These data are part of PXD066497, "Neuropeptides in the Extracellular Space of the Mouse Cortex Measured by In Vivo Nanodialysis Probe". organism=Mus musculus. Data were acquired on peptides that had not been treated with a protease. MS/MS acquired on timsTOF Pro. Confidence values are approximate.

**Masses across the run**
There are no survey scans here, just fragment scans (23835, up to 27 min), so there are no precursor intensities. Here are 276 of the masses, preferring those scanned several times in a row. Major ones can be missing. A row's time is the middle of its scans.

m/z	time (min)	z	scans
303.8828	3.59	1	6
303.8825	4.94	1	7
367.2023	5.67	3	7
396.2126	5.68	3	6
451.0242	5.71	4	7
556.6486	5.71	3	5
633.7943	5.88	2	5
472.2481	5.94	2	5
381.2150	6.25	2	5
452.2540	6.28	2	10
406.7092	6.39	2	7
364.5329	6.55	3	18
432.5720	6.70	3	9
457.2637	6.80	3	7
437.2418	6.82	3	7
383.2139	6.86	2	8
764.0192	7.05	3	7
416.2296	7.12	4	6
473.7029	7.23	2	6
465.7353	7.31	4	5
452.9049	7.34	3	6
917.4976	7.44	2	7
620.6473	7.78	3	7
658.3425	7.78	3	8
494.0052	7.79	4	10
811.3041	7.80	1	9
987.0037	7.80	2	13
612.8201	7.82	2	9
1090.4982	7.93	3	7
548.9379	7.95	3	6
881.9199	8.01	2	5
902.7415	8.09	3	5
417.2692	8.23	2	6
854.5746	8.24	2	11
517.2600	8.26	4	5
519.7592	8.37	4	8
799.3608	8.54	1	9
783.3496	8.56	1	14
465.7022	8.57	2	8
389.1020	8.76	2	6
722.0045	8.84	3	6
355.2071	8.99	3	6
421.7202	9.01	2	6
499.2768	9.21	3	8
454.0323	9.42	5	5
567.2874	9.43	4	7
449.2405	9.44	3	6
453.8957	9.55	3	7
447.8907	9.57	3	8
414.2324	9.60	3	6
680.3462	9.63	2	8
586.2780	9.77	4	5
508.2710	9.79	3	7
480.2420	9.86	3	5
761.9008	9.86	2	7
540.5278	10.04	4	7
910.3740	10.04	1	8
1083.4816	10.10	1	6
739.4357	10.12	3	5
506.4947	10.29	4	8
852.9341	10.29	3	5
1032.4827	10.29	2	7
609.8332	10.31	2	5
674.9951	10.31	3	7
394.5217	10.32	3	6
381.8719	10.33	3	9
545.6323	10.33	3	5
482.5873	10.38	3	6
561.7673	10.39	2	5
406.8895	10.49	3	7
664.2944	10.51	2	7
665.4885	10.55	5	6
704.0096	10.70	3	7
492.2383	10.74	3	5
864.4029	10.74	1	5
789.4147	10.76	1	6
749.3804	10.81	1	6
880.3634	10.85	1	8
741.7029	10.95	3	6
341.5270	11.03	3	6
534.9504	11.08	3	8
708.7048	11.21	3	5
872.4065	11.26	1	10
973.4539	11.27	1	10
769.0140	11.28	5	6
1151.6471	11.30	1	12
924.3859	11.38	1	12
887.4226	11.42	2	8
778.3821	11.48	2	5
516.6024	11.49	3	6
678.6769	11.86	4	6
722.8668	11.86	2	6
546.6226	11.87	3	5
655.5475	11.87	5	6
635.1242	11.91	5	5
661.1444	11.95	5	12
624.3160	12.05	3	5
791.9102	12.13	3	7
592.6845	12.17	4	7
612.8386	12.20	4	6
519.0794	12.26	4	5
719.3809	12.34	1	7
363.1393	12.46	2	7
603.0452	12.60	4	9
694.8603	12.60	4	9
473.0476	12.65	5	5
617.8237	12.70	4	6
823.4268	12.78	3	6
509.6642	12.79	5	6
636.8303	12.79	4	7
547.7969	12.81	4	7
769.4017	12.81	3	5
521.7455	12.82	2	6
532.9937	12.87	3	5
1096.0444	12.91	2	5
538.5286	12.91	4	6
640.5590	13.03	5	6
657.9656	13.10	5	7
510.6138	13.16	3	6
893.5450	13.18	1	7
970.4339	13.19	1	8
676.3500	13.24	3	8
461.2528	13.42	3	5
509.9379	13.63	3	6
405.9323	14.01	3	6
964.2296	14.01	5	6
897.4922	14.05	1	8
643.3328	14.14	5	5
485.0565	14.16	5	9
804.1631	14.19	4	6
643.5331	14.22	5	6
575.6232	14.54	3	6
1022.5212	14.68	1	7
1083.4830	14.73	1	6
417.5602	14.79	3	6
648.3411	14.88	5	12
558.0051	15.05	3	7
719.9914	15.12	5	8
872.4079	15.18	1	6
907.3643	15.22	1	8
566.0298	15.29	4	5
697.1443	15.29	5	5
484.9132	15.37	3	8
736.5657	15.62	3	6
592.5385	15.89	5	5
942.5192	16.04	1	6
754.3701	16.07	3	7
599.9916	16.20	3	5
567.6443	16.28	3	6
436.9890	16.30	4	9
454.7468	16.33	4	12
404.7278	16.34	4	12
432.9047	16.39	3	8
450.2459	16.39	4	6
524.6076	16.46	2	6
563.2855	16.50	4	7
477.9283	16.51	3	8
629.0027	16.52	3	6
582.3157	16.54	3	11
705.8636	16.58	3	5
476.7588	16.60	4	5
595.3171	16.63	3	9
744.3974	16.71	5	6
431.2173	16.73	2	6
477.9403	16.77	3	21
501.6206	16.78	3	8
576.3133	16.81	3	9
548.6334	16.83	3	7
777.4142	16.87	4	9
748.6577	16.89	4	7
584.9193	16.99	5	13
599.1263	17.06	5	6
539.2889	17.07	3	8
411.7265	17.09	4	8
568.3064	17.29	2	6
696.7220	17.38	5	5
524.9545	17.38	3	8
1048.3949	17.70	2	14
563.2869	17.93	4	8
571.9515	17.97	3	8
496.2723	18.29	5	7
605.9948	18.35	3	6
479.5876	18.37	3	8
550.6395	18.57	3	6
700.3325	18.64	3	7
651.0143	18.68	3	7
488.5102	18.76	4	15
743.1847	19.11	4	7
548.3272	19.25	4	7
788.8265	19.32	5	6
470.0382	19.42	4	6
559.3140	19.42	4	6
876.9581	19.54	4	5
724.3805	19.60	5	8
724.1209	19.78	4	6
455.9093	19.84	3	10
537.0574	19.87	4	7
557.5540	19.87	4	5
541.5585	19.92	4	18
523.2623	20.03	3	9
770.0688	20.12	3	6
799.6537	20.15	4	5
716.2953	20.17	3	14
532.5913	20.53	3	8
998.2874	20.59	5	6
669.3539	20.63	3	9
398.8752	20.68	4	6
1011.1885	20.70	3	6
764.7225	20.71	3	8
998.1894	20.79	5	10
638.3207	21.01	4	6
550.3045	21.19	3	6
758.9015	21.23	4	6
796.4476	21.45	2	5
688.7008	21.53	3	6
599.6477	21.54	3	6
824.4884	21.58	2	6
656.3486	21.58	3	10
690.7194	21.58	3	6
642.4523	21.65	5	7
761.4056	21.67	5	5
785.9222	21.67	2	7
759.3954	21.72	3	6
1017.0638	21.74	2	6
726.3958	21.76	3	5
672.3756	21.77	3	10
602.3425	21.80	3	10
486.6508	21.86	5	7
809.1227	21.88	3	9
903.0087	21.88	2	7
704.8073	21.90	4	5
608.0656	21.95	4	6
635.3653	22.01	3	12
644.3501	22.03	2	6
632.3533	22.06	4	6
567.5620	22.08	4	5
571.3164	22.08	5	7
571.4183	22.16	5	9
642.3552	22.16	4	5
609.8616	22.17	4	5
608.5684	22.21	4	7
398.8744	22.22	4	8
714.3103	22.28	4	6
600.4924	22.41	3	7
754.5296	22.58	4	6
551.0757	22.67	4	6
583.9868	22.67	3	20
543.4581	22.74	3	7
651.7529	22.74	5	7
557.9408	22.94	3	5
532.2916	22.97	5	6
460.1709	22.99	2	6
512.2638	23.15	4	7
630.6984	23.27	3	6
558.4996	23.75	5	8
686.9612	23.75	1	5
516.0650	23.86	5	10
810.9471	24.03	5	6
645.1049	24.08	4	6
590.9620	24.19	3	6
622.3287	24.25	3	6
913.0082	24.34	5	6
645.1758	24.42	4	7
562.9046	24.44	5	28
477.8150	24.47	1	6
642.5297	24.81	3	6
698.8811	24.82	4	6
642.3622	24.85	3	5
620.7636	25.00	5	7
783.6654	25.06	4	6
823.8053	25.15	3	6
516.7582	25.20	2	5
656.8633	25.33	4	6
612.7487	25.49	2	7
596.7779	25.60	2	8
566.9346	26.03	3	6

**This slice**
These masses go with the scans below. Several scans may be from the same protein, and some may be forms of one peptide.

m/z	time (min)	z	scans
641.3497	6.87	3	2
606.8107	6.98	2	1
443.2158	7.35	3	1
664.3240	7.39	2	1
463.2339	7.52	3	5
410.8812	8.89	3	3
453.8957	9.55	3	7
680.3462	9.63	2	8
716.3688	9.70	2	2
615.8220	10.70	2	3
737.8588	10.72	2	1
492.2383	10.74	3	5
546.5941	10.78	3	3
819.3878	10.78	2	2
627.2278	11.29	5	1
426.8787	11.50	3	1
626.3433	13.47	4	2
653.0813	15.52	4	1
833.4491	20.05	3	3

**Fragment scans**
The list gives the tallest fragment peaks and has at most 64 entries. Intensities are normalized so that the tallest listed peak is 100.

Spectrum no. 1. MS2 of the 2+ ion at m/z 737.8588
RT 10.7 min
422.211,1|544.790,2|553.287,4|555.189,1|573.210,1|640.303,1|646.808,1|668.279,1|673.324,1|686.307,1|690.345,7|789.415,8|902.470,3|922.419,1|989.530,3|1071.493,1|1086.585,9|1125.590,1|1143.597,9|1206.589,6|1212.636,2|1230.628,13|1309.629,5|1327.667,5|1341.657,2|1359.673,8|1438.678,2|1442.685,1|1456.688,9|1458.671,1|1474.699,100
Peak annotations: 553.287 y4, 573.210 b6, 646.808 b12-17^2+, 668.279 b7-18, 673.324 y5-17, 690.345 y5, 789.415 y6, 922.419 b9, 989.530 y8, 1086.585 y9, 1125.590 y10-18, 1143.597 y10, 1212.636 y11-18, 1230.628 y11, 1309.629 b12, 1341.657 y12-18, 1359.673 y12, 1474.699 parent
Peptide call: DESGPSIVHRKCF (prob. 99%)
Protein: Actin, cytoplasmic 1 (Actb, P60710) (or a close relative)

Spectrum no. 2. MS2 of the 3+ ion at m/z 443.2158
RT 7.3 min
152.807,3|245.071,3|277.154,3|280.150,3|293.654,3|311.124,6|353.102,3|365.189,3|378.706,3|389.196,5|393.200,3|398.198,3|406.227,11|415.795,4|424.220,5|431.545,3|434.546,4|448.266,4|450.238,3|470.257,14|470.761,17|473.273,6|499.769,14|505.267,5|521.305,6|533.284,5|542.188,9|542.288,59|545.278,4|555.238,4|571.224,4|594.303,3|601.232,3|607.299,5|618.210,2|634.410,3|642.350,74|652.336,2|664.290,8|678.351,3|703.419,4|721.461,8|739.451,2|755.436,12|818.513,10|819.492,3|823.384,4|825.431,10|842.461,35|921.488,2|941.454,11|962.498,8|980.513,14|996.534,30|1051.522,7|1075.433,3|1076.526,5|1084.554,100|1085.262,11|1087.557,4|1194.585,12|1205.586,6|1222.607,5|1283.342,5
Relative to scan 1, the neutral mass is about 147.08 Da lighter. Shifted by that mass: scan 1's y6 to 642.350 (y5 here), y8 to 842.461 (y7 here), y10 to 996.534 (y9 here).
Peak annotations: 389.196 y3-17, 406.227 y3, 470.257 y8^2+, 533.284 y10-18^2+, 542.288 y10^2+, 642.350 y5, 755.436 y6, 825.431 y7-17, 842.461 y7, 996.534 y9, 1194.585 y11-18
Peptide call: DESGPSIVHRKC (prob. 99%)
Protein: Actin, cytoplasmic 1 (Actb, P60710) (or a close relative)

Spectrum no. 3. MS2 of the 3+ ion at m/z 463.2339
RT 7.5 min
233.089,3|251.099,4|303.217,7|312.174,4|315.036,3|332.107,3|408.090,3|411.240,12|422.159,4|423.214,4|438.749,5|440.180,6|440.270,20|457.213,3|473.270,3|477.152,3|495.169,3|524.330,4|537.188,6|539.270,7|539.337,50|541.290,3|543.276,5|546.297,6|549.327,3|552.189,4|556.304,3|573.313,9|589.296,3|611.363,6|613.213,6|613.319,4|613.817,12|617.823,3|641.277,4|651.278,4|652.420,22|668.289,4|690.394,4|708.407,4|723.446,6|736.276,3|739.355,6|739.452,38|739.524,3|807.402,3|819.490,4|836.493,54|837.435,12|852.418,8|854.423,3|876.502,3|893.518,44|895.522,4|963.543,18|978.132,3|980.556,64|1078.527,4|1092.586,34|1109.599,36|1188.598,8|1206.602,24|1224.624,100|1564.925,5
Peak annotations: 251.099 a2, 332.107 internal-DES, 438.749 y8-17^2+, 440.270 y3, 495.169 b4, 539.337 y4, 546.297 y10-18^2+, 552.189 b5, 652.420 y5, 736.276 b7, 739.452 y6, 876.502 y8-17, 893.518 y8, 980.556 y9, 1109.599 y10, 1224.624 y11
Peptide call: YDESGPSIVHRK (prob. 99%)
Protein: Actin, cytoplasmic 1 (Actb, P60710) (or a close relative)

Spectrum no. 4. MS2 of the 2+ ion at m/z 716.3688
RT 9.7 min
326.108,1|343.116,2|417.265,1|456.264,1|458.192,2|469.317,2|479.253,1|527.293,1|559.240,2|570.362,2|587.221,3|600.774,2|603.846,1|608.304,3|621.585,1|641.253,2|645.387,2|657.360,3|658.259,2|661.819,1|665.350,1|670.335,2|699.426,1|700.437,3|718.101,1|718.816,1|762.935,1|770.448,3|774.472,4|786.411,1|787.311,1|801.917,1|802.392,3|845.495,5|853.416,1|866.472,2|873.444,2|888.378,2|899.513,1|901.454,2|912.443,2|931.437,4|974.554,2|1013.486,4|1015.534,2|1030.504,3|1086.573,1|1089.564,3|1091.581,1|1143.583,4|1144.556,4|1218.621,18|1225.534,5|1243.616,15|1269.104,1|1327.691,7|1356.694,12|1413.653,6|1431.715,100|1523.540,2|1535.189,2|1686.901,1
Peak annotations: 458.192 b4, 559.240 a5, 587.221 b5, 641.253 b6-17, 658.259 b6, 670.335 b12-17^2+, 774.472 y7, 787.311 b7, 845.495 y8, 974.554 y9, 1089.564 y10, 1144.556 b10, 1218.621 y11, 1243.616 b11, 1356.694 b12
Peptide call: NVEDEAETKKVLG (prob. 99%)
Protein: Paralemmin-1 (Palm, Q9Z0P4)

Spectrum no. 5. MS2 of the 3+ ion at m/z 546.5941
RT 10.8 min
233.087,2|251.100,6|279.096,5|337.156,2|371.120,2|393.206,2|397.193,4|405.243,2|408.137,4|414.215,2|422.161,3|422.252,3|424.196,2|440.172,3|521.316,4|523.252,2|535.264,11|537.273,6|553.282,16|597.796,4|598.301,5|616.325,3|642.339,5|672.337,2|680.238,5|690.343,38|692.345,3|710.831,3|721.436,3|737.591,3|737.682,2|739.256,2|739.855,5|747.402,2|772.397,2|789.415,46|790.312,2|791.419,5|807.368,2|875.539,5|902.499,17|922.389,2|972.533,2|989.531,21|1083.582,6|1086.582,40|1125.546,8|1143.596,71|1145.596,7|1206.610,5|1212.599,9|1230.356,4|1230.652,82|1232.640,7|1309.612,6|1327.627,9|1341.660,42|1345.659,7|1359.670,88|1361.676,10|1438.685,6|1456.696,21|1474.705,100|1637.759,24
Against scan 1, the neutral mass is about 163.06 Da heavier. The peaks in common include scan 1's y4, y5, y6, y8, y9, y10, y11 and y12.
Peak annotations: 251.100 a2, 279.096 b2, 397.193 y3, 408.137 b3, 553.282 y4, 690.343 y5, 772.397 y6-17, 789.415 y6, 902.499 y7, 989.531 y8, 1086.582 y9, 1143.596 y10, 1230.652 y11, 1341.660 y12-18, 1359.670 y12, 1456.696 y13-18, 1474.705 y13, 1637.759 parent
Peptide call: YDESGPSIVHRKCF (prob. 99%)
Protein: Actin, cytoplasmic 1 (Actb, P60710) (or a close relative)

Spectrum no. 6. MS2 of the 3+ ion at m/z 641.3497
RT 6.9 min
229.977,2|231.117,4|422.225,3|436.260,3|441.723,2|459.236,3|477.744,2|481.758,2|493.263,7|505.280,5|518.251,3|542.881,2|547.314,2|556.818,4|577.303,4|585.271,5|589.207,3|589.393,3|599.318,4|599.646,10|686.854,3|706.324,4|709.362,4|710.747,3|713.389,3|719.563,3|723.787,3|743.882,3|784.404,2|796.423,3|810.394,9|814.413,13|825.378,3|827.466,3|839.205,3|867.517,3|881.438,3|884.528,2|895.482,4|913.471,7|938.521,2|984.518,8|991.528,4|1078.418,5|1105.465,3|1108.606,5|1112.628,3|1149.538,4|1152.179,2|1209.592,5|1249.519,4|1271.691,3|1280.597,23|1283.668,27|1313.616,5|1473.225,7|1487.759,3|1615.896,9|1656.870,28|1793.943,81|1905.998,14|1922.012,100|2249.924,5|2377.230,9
Peak annotations: 422.225 y4, 436.260 b4, 505.280 b10^2+, 556.818 y10^2+, 709.362 b7, 713.389 y6, 743.882 y14^2+, 796.423 y7-18, 895.482 y8-18, 938.521 b9, 984.518 y9, 991.528 b10-18, 1108.606 b11, 1112.628 y10, 1656.870 y16, 1793.943 y17
Peptide call: KHAVSEGTKAVTKYTSSK (prob. 99%)
Protein: H2B.U histone 2 (H2bu2, Q9D2U9) (or a close relative)

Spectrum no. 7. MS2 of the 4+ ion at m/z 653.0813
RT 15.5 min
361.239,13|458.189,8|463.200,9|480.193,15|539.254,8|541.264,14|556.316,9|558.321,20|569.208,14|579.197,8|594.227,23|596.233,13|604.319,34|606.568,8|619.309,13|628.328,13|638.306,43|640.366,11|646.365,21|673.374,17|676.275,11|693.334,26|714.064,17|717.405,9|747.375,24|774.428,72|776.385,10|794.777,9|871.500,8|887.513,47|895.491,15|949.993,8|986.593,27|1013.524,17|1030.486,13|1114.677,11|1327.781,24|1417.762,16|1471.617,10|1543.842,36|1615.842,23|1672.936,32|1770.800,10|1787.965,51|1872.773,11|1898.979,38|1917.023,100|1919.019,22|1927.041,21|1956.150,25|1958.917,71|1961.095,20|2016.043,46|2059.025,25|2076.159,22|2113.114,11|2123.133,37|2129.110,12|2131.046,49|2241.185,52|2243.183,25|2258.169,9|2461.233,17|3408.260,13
Peak annotations: 361.239 y3, 480.193 b4, 558.321 y15^3+, 594.227 b5, 604.319 y5, 676.275 b6-17, 717.405 y6, 774.428 y7, 887.513 y8, 949.993 y17-18^2+, 986.593 y9, 1114.677 y10, 1672.936 y15, 1787.965 y16, 1898.979 y17-18, 1917.023 y17, 2016.043 y18, 2113.114 y19-17, 2241.185 y20-17, 2258.169 y20, 2461.233 y22-17
Peptide call: MGYQNVEDEAETKKVLGLQDTIK (prob. 99%)
Protein: Paralemmin-1 (Palm, Q9Z0P4)

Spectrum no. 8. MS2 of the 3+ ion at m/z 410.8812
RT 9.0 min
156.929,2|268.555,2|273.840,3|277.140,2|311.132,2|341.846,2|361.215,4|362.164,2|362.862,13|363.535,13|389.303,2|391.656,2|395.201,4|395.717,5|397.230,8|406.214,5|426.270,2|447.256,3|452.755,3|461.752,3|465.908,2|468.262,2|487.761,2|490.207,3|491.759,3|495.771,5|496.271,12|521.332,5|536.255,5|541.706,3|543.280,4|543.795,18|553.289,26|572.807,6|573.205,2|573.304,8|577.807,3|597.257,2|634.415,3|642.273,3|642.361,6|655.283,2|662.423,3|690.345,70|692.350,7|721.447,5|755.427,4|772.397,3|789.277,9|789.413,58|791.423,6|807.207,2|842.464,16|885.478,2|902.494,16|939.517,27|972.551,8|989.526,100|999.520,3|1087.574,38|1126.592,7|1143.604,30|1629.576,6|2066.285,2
Relative to scan 1, this peptide measures about 244.08 Da lighter. Shared peaks include scan 1's y4, y5, y6, y8 and y10.
Peak annotations: 311.132 b4-18, 362.862 y9^3+, 536.255 y4-17, 543.795 y9^2+, 553.289 y4, 690.345 y5, 772.397 y6-17, 789.413 y6, 885.478 y7-17, 902.494 y7, 989.526 y8, 1126.592 y10-17, 1143.604 y10
Peptide call: SGPSIVHRKCF (prob. 99%)
Protein: Actin, cytoplasmic 1 (Actb, P60710) (or a close relative)

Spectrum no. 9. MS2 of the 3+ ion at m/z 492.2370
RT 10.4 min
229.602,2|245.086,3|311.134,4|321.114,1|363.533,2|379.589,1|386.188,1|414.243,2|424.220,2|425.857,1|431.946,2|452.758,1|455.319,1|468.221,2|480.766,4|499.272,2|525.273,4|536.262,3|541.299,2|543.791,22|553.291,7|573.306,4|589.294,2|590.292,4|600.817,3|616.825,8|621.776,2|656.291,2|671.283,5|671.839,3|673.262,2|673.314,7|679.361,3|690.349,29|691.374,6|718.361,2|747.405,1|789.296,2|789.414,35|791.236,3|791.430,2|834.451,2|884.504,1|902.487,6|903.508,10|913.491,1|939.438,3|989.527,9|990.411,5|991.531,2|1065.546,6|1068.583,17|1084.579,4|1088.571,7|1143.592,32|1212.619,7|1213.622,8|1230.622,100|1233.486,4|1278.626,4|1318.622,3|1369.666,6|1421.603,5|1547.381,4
The same neutral mass as scan 1, at another charge and at about the same time. The peaks in common include that scan's y4, y5, y6, y8, y10 and y11.
Peak annotations: 536.262 y4-17, 543.791 y9^2+, 553.291 y4, 671.839 y12-17^2+, 673.314 y5-17, 690.349 y5, 789.414 y6, 902.487 y7, 989.527 y8, 1068.583 y9-18, 1143.592 y10, 1212.619 y11-18, 1213.622 y11-17, 1230.622 y11
Peptide call: DESGPSIVHRKCF (prob. 99%)
Protein: Actin, cytoplasmic 1 (Actb, P60710) (or a close relative)

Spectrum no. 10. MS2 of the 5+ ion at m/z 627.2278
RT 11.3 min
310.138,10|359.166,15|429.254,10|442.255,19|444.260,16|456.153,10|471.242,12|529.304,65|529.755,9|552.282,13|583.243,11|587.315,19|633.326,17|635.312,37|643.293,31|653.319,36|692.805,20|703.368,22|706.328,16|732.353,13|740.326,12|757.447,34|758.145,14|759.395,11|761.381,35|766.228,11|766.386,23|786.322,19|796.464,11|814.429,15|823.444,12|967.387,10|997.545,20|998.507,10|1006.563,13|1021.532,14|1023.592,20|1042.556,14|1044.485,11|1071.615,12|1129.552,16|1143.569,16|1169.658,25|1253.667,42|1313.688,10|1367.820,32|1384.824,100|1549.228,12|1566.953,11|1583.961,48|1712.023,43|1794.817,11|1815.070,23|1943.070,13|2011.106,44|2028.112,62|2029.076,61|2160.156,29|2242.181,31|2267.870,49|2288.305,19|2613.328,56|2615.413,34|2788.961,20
Peak annotations: nothing assigned
Peptide call: unknown

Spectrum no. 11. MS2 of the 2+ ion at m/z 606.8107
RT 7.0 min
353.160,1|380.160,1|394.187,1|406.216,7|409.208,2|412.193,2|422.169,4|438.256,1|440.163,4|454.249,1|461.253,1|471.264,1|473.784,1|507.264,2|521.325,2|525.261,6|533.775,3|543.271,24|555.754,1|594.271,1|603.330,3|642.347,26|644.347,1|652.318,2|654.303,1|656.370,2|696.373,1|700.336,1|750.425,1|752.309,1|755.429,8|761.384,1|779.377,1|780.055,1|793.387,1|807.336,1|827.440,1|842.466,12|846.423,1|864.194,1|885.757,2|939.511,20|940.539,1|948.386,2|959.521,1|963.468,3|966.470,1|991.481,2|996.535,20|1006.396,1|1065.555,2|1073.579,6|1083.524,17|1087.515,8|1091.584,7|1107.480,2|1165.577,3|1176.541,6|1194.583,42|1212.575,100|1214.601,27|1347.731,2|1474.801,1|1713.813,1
Compared with scan 2, the neutral mass is about 115.02 Da lighter. The peaks in common include scan 2's y3, y5, y6, y7 and y9.
Peak annotations: 406.216 y3, 461.253 y8-18^2+, 521.325 internal-VHRK, 533.775 y10-17^2+, 543.271 y4, 642.347 y5, 652.318 b7-18, 755.429 y6, 842.466 y7, 939.511 y8, 996.535 y9, 1065.555 y10-18, 1073.579 b10-18, 1091.584 b10
Peptide call: ESGPSIVHRKC (prob. 99%)
Protein: Actin, cytoplasmic 1 (Actb, P60710) (or a close relative)

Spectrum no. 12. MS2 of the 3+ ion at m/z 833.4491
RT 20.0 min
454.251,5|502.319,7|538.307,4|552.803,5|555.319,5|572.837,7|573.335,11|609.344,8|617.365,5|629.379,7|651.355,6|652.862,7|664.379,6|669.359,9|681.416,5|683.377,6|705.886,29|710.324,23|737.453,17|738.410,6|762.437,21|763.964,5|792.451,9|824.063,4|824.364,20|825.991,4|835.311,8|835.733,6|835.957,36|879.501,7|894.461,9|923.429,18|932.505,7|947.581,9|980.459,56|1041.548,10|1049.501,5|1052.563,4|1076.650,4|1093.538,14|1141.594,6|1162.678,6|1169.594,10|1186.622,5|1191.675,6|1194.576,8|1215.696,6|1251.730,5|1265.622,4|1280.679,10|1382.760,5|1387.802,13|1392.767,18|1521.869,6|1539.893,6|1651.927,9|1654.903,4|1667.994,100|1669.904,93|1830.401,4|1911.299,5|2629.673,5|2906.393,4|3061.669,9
Peak annotations: 572.837 b11-18^2+, 573.335 b11-17^2+, 617.365 b12^2+, 710.324 y6, 737.453 b7, 824.364 y7, 923.429 y8, 947.581 b9, 980.459 y9, 1093.538 y10, 1162.678 b11, 1194.576 y11, 1215.696 b12-18, 1265.622 y12, 1387.802 b14-18
Peptide call: IGIPKDIPLQSAATLGVNPCTAYR (prob. 90%)
Protein: Enoyl-[acyl-carrier-protein] reductase, mitochondrial (Mecr, Q9DCS3)

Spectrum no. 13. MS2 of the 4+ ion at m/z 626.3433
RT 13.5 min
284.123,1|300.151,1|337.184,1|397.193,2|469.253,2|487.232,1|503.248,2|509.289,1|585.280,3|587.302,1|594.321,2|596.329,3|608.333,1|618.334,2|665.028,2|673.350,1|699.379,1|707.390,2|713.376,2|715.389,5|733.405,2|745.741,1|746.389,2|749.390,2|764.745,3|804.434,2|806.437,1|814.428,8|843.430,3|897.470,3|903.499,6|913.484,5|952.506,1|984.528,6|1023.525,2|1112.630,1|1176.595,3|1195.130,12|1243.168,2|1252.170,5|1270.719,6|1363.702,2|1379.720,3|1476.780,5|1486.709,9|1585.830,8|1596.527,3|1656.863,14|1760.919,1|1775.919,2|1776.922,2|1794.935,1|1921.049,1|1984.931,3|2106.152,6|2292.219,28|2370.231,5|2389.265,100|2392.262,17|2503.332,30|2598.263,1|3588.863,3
Compared with scan 6, the neutral mass is about 580.32 Da heavier. Recurring here: that scan's y6, y9, y10 and y16.
Peak annotations: 284.123 internal-PGE, 585.280 y5, 608.333 b12-17^2+, 665.028 y19^3+, 713.376 y6, 745.741 y21^3+, 764.745 y22^3+, 814.428 y7, 897.470 y17^2+, 913.484 y8, 952.506 y18-18^2+, 984.528 y9, 1112.630 y10, 1195.130 y23^2+, 1270.719 y12, 1585.830 y15, 1656.863 y16, 1775.919 y17-18, 1776.922 y17-17, 2106.152 y20, 2292.219 y22, 2389.265 y23
Peptide call: LPGELAKHAVSEGTKAVTKYTSSK (prob. 99%)
Protein: H2B.U histone 2 (H2bu2, Q9D2U9) (or a close relative)

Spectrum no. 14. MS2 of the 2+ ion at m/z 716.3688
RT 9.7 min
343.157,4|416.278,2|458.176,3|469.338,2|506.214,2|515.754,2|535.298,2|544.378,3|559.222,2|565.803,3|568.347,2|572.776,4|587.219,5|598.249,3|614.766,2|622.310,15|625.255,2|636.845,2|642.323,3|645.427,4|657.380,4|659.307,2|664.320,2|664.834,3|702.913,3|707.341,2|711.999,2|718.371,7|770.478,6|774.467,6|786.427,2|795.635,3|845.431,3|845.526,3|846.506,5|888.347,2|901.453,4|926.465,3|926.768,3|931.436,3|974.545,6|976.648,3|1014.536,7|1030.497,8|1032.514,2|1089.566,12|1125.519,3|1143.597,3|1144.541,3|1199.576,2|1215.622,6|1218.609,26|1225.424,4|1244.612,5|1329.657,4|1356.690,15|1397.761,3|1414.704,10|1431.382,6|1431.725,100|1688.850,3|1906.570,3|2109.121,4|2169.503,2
Same precursor as scan 4 and at about the same time. Shared peaks include that scan's b5, b10, b12, y7, y9, y10 and y11.
Peak annotations: 343.157 b3, 416.278 y4, 458.176 b4, 544.378 y5, 572.776 b10^2+, 587.219 b5, 622.310 b11^2+, 645.427 y6, 774.467 y7, 888.347 b8, 974.545 y9, 1089.566 y10, 1144.541 b10, 1218.609 y11, 1356.690 b12, 1431.725 parent
Peptide call: NVEDEAETKKVLG (prob. 99%)
Protein: Paralemmin-1 (Palm, Q9Z0P4)

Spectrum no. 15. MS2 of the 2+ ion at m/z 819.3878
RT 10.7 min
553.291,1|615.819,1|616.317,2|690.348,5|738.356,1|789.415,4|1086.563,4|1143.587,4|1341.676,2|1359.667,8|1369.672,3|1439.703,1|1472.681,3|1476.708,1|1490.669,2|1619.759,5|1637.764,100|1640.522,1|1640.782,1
Same neutral mass as scan 5, in a different charge state and at about the same time. The peaks in common include that scan's y4, y5, y6, y9, y10 and y12.
Peak annotations: 553.291 y4, 615.819 y11^2+, 616.317 y11^2+ M+1, 690.348 y5, 789.415 y6, 1086.563 y9, 1143.587 y10, 1341.676 y12-18, 1359.667 y12, 1369.672 b12, 1472.681 b13, 1637.764 parent
Peptide call: YDESGPSIVHRKCF (prob. 99%)
Protein: Actin, cytoplasmic 1 (Actb, P60710) (or a close relative)

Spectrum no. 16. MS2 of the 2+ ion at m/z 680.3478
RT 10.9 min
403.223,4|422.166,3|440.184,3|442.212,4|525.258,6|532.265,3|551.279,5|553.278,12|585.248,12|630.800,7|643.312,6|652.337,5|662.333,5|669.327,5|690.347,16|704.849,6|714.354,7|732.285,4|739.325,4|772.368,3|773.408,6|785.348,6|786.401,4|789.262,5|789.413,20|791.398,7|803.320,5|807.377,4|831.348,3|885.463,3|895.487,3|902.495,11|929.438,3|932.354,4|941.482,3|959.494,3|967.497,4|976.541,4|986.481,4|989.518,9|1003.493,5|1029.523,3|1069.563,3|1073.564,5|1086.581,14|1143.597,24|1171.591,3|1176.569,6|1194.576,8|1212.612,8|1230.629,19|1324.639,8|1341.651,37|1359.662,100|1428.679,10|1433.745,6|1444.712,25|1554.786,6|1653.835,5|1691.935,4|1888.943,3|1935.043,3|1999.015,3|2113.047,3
Relative to scan 9, this peptide measures about 115.01 Da lighter. Recurring here: that scan's y5, y6, y7, y8, y10 and y11.
Peak annotations: 690.347 y5, 789.413 y6, 885.463 y7-17, 902.495 y7, 989.518 y8, 1069.563 y9-17, 1073.564 b10-18, 1086.581 y9, 1143.597 y10, 1212.612 y11-18, 1230.629 y11
Peptide call: ESGPSIVHRKCF (prob. 99%)
Protein: Actin, cytoplasmic 1 (Actb, P60710) (or a close relative)

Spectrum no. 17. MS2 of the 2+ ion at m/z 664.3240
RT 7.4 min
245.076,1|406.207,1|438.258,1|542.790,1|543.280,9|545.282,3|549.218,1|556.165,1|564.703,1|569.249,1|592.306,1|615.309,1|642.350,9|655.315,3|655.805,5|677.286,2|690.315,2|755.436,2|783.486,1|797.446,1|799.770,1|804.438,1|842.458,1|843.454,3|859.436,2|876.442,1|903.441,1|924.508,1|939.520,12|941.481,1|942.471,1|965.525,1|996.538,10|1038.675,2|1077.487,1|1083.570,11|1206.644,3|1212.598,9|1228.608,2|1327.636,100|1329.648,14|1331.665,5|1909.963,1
Same neutral mass as scan 2, at another charge and at about the same time. The peaks in common include scan 2's y5, y6, y7 and y9.
Peak annotations: 245.076 b2, 543.280 y4, 642.350 y5, 655.315 parent-18^2+, 655.805 parent-17^2+, 755.436 y6, 842.458 y7, 939.520 y8, 996.538 y9, 1083.570 y10, 1212.598 y11, 1327.636 parent
Peptide call: DESGPSIVHRKC (prob. 99%)
Protein: Actin, cytoplasmic 1 (Actb, P60710) (or a close relative)

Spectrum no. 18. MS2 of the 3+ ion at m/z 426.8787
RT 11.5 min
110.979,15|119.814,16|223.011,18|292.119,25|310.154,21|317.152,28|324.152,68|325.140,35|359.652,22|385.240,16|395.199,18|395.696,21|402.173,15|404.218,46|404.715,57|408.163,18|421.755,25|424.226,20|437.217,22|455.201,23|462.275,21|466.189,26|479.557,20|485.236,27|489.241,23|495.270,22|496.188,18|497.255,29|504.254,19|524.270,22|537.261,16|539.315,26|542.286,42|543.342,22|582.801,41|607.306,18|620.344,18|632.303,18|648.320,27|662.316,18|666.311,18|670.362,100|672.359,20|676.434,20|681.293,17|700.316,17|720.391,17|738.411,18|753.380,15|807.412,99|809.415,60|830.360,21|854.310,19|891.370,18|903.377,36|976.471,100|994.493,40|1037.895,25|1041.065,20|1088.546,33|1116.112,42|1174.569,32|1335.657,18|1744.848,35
Peak annotations: 395.696 y6-17^2+, 404.218 y6^2+, 485.236 b8^2+, 497.255 y7^2+, 539.315 y4, 670.362 y5, 807.412 y6, 976.471 y7-17
Peptide call: DGLWHMKTYK (prob. 95%)
Protein: Malignant T-cell-amplified sequence 1 (Mcts1, Q9DB27) (or a close relative)

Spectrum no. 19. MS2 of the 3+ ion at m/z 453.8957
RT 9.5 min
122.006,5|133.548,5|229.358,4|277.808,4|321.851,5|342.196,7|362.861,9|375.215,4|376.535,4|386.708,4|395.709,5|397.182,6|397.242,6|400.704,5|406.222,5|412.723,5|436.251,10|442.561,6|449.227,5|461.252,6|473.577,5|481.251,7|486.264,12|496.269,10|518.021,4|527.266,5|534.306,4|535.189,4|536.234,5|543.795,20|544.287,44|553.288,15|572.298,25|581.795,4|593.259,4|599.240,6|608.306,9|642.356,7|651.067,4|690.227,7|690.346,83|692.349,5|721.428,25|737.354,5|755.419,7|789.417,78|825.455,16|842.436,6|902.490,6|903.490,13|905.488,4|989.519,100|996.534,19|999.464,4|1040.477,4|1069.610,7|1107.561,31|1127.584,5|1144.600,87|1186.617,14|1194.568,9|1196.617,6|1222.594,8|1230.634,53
The same neutral mass as scan 16, in a different charge state. Recurring here: scan 16's y5, y6, y7, y8 and y11.
Peak annotations: 397.182 y3, 397.242 internal-PSIV, 486.264 y8-18^2+, 543.795 y9^2+, 553.288 y4, 572.298 y10^2+, 690.346 y5, 789.417 y6, 902.490 y7, 989.519 y8, 1230.634 y11
Peptide call: ESGPSIVHRKCF (prob. 99%)
Protein: Actin, cytoplasmic 1 (Actb, P60710) (or a close relative)

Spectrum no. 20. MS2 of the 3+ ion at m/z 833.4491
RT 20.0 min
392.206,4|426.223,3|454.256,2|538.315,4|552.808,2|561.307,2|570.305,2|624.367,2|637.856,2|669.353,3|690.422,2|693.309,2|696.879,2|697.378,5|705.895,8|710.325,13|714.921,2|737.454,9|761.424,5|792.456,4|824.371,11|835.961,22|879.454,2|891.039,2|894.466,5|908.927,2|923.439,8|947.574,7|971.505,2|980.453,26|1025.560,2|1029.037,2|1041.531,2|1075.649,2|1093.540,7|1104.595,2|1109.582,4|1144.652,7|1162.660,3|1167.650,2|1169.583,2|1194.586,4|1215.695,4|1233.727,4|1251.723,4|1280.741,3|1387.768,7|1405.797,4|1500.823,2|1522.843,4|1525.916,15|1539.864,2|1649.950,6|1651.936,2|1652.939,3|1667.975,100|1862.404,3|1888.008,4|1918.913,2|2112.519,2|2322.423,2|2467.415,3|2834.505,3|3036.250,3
The same precursor as scan 12 and at about the same time. The peaks in common include that scan's b9, b11, y6, y7, y8, y9, y10 and y11.
Peak annotations: 624.367 b6, 693.309 y6-17, 710.325 y6, 737.454 b7, 824.371 y7, 923.439 y8, 947.574 b9, 980.453 y9, 1075.649 b10, 1093.540 y10, 1144.652 b11-18, 1162.660 b11, 1194.586 y11, 1215.695 b12-18, 1233.727 b12, 1387.768 b14-18, 1405.797 b14
Peptide call: IGIPKDIPLQSAATLGVNPCTAYR (prob. 99%)
Protein: Enoyl-[acyl-carrier-protein] reductase, mitochondrial (Mecr, Q9DCS3)

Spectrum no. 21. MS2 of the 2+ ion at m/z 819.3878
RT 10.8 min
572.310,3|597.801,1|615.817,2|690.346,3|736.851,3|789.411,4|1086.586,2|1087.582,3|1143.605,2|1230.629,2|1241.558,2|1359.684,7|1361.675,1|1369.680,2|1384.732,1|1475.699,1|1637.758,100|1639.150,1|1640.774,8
The same precursor as scan 15 and at about the same time. Shared peaks include that scan's b12, y5, y6, y9, y10, y11^2+ and y12.
Peak annotations: 572.310 y10^2+, 615.817 y11^2+, 690.346 y5, 736.851 b13^2+, 789.411 y6, 1086.586 y9, 1143.605 y10, 1230.629 y11, 1359.684 y12, 1369.680 b12, 1637.758 parent
Peptide call: YDESGPSIVHRKCF (prob. 99%)
Protein: Actin, cytoplasmic 1 (Actb, P60710) (or a close relative)

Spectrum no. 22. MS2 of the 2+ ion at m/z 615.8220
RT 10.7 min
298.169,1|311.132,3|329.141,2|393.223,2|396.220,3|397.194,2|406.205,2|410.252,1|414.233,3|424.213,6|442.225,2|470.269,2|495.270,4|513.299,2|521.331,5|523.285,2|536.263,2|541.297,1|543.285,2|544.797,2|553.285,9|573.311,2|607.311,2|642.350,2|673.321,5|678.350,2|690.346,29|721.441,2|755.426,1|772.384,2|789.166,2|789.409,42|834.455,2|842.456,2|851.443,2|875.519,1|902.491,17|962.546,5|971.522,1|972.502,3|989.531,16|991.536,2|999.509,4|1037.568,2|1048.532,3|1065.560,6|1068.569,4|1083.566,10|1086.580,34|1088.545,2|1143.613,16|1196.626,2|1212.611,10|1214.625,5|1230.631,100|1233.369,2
The same neutral mass as scan 8, in a different charge state, but 2 min later. Recurring here: that scan's y4, y5, y6, y7, y8 and y10.
Peak annotations: 311.132 b4-18, 329.141 b4, 397.194 y3, 414.233 a5, 424.213 b5-18, 442.225 b5, 495.270 y8^2+, 513.299 a6, 521.331 internal-VHRK, 523.285 b6-18, 536.263 y4-17, 541.297 b6, 553.285 y4, 607.311 parent-17^2+, 673.321 y5-17, 678.350 b7, 690.346 y5, 772.384 y6-17, 789.409 y6, 834.455 b8, 902.491 y7, 962.546 b9, 971.522 y8-18, 972.502 y8-17, 989.531 y8, 1048.532 b10-17, 1065.560 b10, 1068.569 y9-18, 1086.580 y9, 1143.613 y10, 1230.631 parent
Peptide call: SGPSIVHRKCF (prob. 99%)
Protein: Actin, cytoplasmic 1 (Actb, P60710) (or a close relative)

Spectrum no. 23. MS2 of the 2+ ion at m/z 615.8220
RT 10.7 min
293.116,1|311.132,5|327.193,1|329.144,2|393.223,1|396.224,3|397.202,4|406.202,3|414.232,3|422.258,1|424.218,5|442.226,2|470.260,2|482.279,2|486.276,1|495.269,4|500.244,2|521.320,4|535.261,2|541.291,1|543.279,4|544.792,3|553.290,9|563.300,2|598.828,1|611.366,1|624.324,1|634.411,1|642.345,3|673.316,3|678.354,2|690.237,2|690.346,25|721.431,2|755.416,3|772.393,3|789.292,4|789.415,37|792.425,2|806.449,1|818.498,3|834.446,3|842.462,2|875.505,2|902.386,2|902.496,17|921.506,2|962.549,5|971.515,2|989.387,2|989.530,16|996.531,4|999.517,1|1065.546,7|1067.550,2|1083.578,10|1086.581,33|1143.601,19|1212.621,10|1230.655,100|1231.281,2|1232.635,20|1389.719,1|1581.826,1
The same precursor as scan 22 and at about the same time. Shared peaks include scan 22's y4, y5, y6, y7, y8, y8^2+, y9 and y10.
Peak annotations: 311.132 b4-18, 329.144 b4, 414.232 a5, 422.258 internal-HRK, 424.218 b5-18, 442.226 b5, 495.269 y8^2+, 541.291 b6, 553.290 y4, 563.300 y10-18^2+, 673.316 y5-17, 678.354 b7, 690.346 y5, 772.393 y6-17, 789.415 y6, 834.446 b8, 902.496 y7, 962.549 b9, 971.515 y8-18, 989.530 y8, 1065.546 b10, 1086.581 y9, 1143.601 y10
Peptide call: SGPSIVHRKCF (prob. 99%)
Protein: Actin, cytoplasmic 1 (Actb, P60710) (or a close relative)

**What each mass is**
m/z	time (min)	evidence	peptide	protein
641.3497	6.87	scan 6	KHAVSEGTKAVTKYTSSK	H2bu2 (or a close relative)
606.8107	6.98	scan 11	ESGPSIVHRKC	Actb (or a close relative)
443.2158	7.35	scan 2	DESGPSIVHRKC	Actb (or a close relative)
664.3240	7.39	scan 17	DESGPSIVHRKC	Actb (or a close relative)
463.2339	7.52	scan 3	YDESGPSIVHRK	Actb (or a close relative)
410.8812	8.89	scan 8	SGPSIVHRKCF	Actb (or a close relative)
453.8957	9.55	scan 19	ESGPSIVHRKCF	Actb (or a close relative)
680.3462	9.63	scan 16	ESGPSIVHRKCF	Actb (or a close relative)
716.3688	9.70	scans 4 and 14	NVEDEAETKKVLG	Palm
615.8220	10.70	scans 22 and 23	SGPSIVHRKCF	Actb (or a close relative)
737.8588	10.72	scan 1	DESGPSIVHRKCF	Actb (or a close relative)
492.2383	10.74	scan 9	DESGPSIVHRKCF	Actb (or a close relative)
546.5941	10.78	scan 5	YDESGPSIVHRKCF	Actb (or a close relative)
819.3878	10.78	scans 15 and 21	YDESGPSIVHRKCF	Actb (or a close relative)
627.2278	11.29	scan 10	not assigned	-
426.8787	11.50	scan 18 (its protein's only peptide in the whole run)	DGLWHMKTYK	Mcts1 (or a close relative) (rests on one peptide)
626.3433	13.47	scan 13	LPGELAKHAVSEGTKAVTKYTSSK	H2bu2 (or a close relative)
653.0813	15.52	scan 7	MGYQNVEDEAETKKVLGLQDTIK	Palm
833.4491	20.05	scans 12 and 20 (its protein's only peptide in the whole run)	IGIPKDIPLQSAATLGVNPCTAYR	Mecr (rests on one peptide)

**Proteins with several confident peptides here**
- Scans 1, 2, 3, 5, 8, 9, 11, 15, 16, 17, 19, 21, 22 and 23: 7 peptides of Actin, cytoplasmic 1 (Actb, P60710). These scans cover residues 362-375 of its 375 residues. Each could also come from a close relative.
- Scans 4, 7 and 14: 2 peptides of Paralemmin-1 (Palm, Q9Z0P4). These scans cover residues 302-324 of its 383 residues.
- Scans 6 and 13: 2 peptides of H2B.U histone 2 (H2bu2, Q9D2U9). These scans cover residues 103-126 of its 126 residues. Each could also come from a close relative.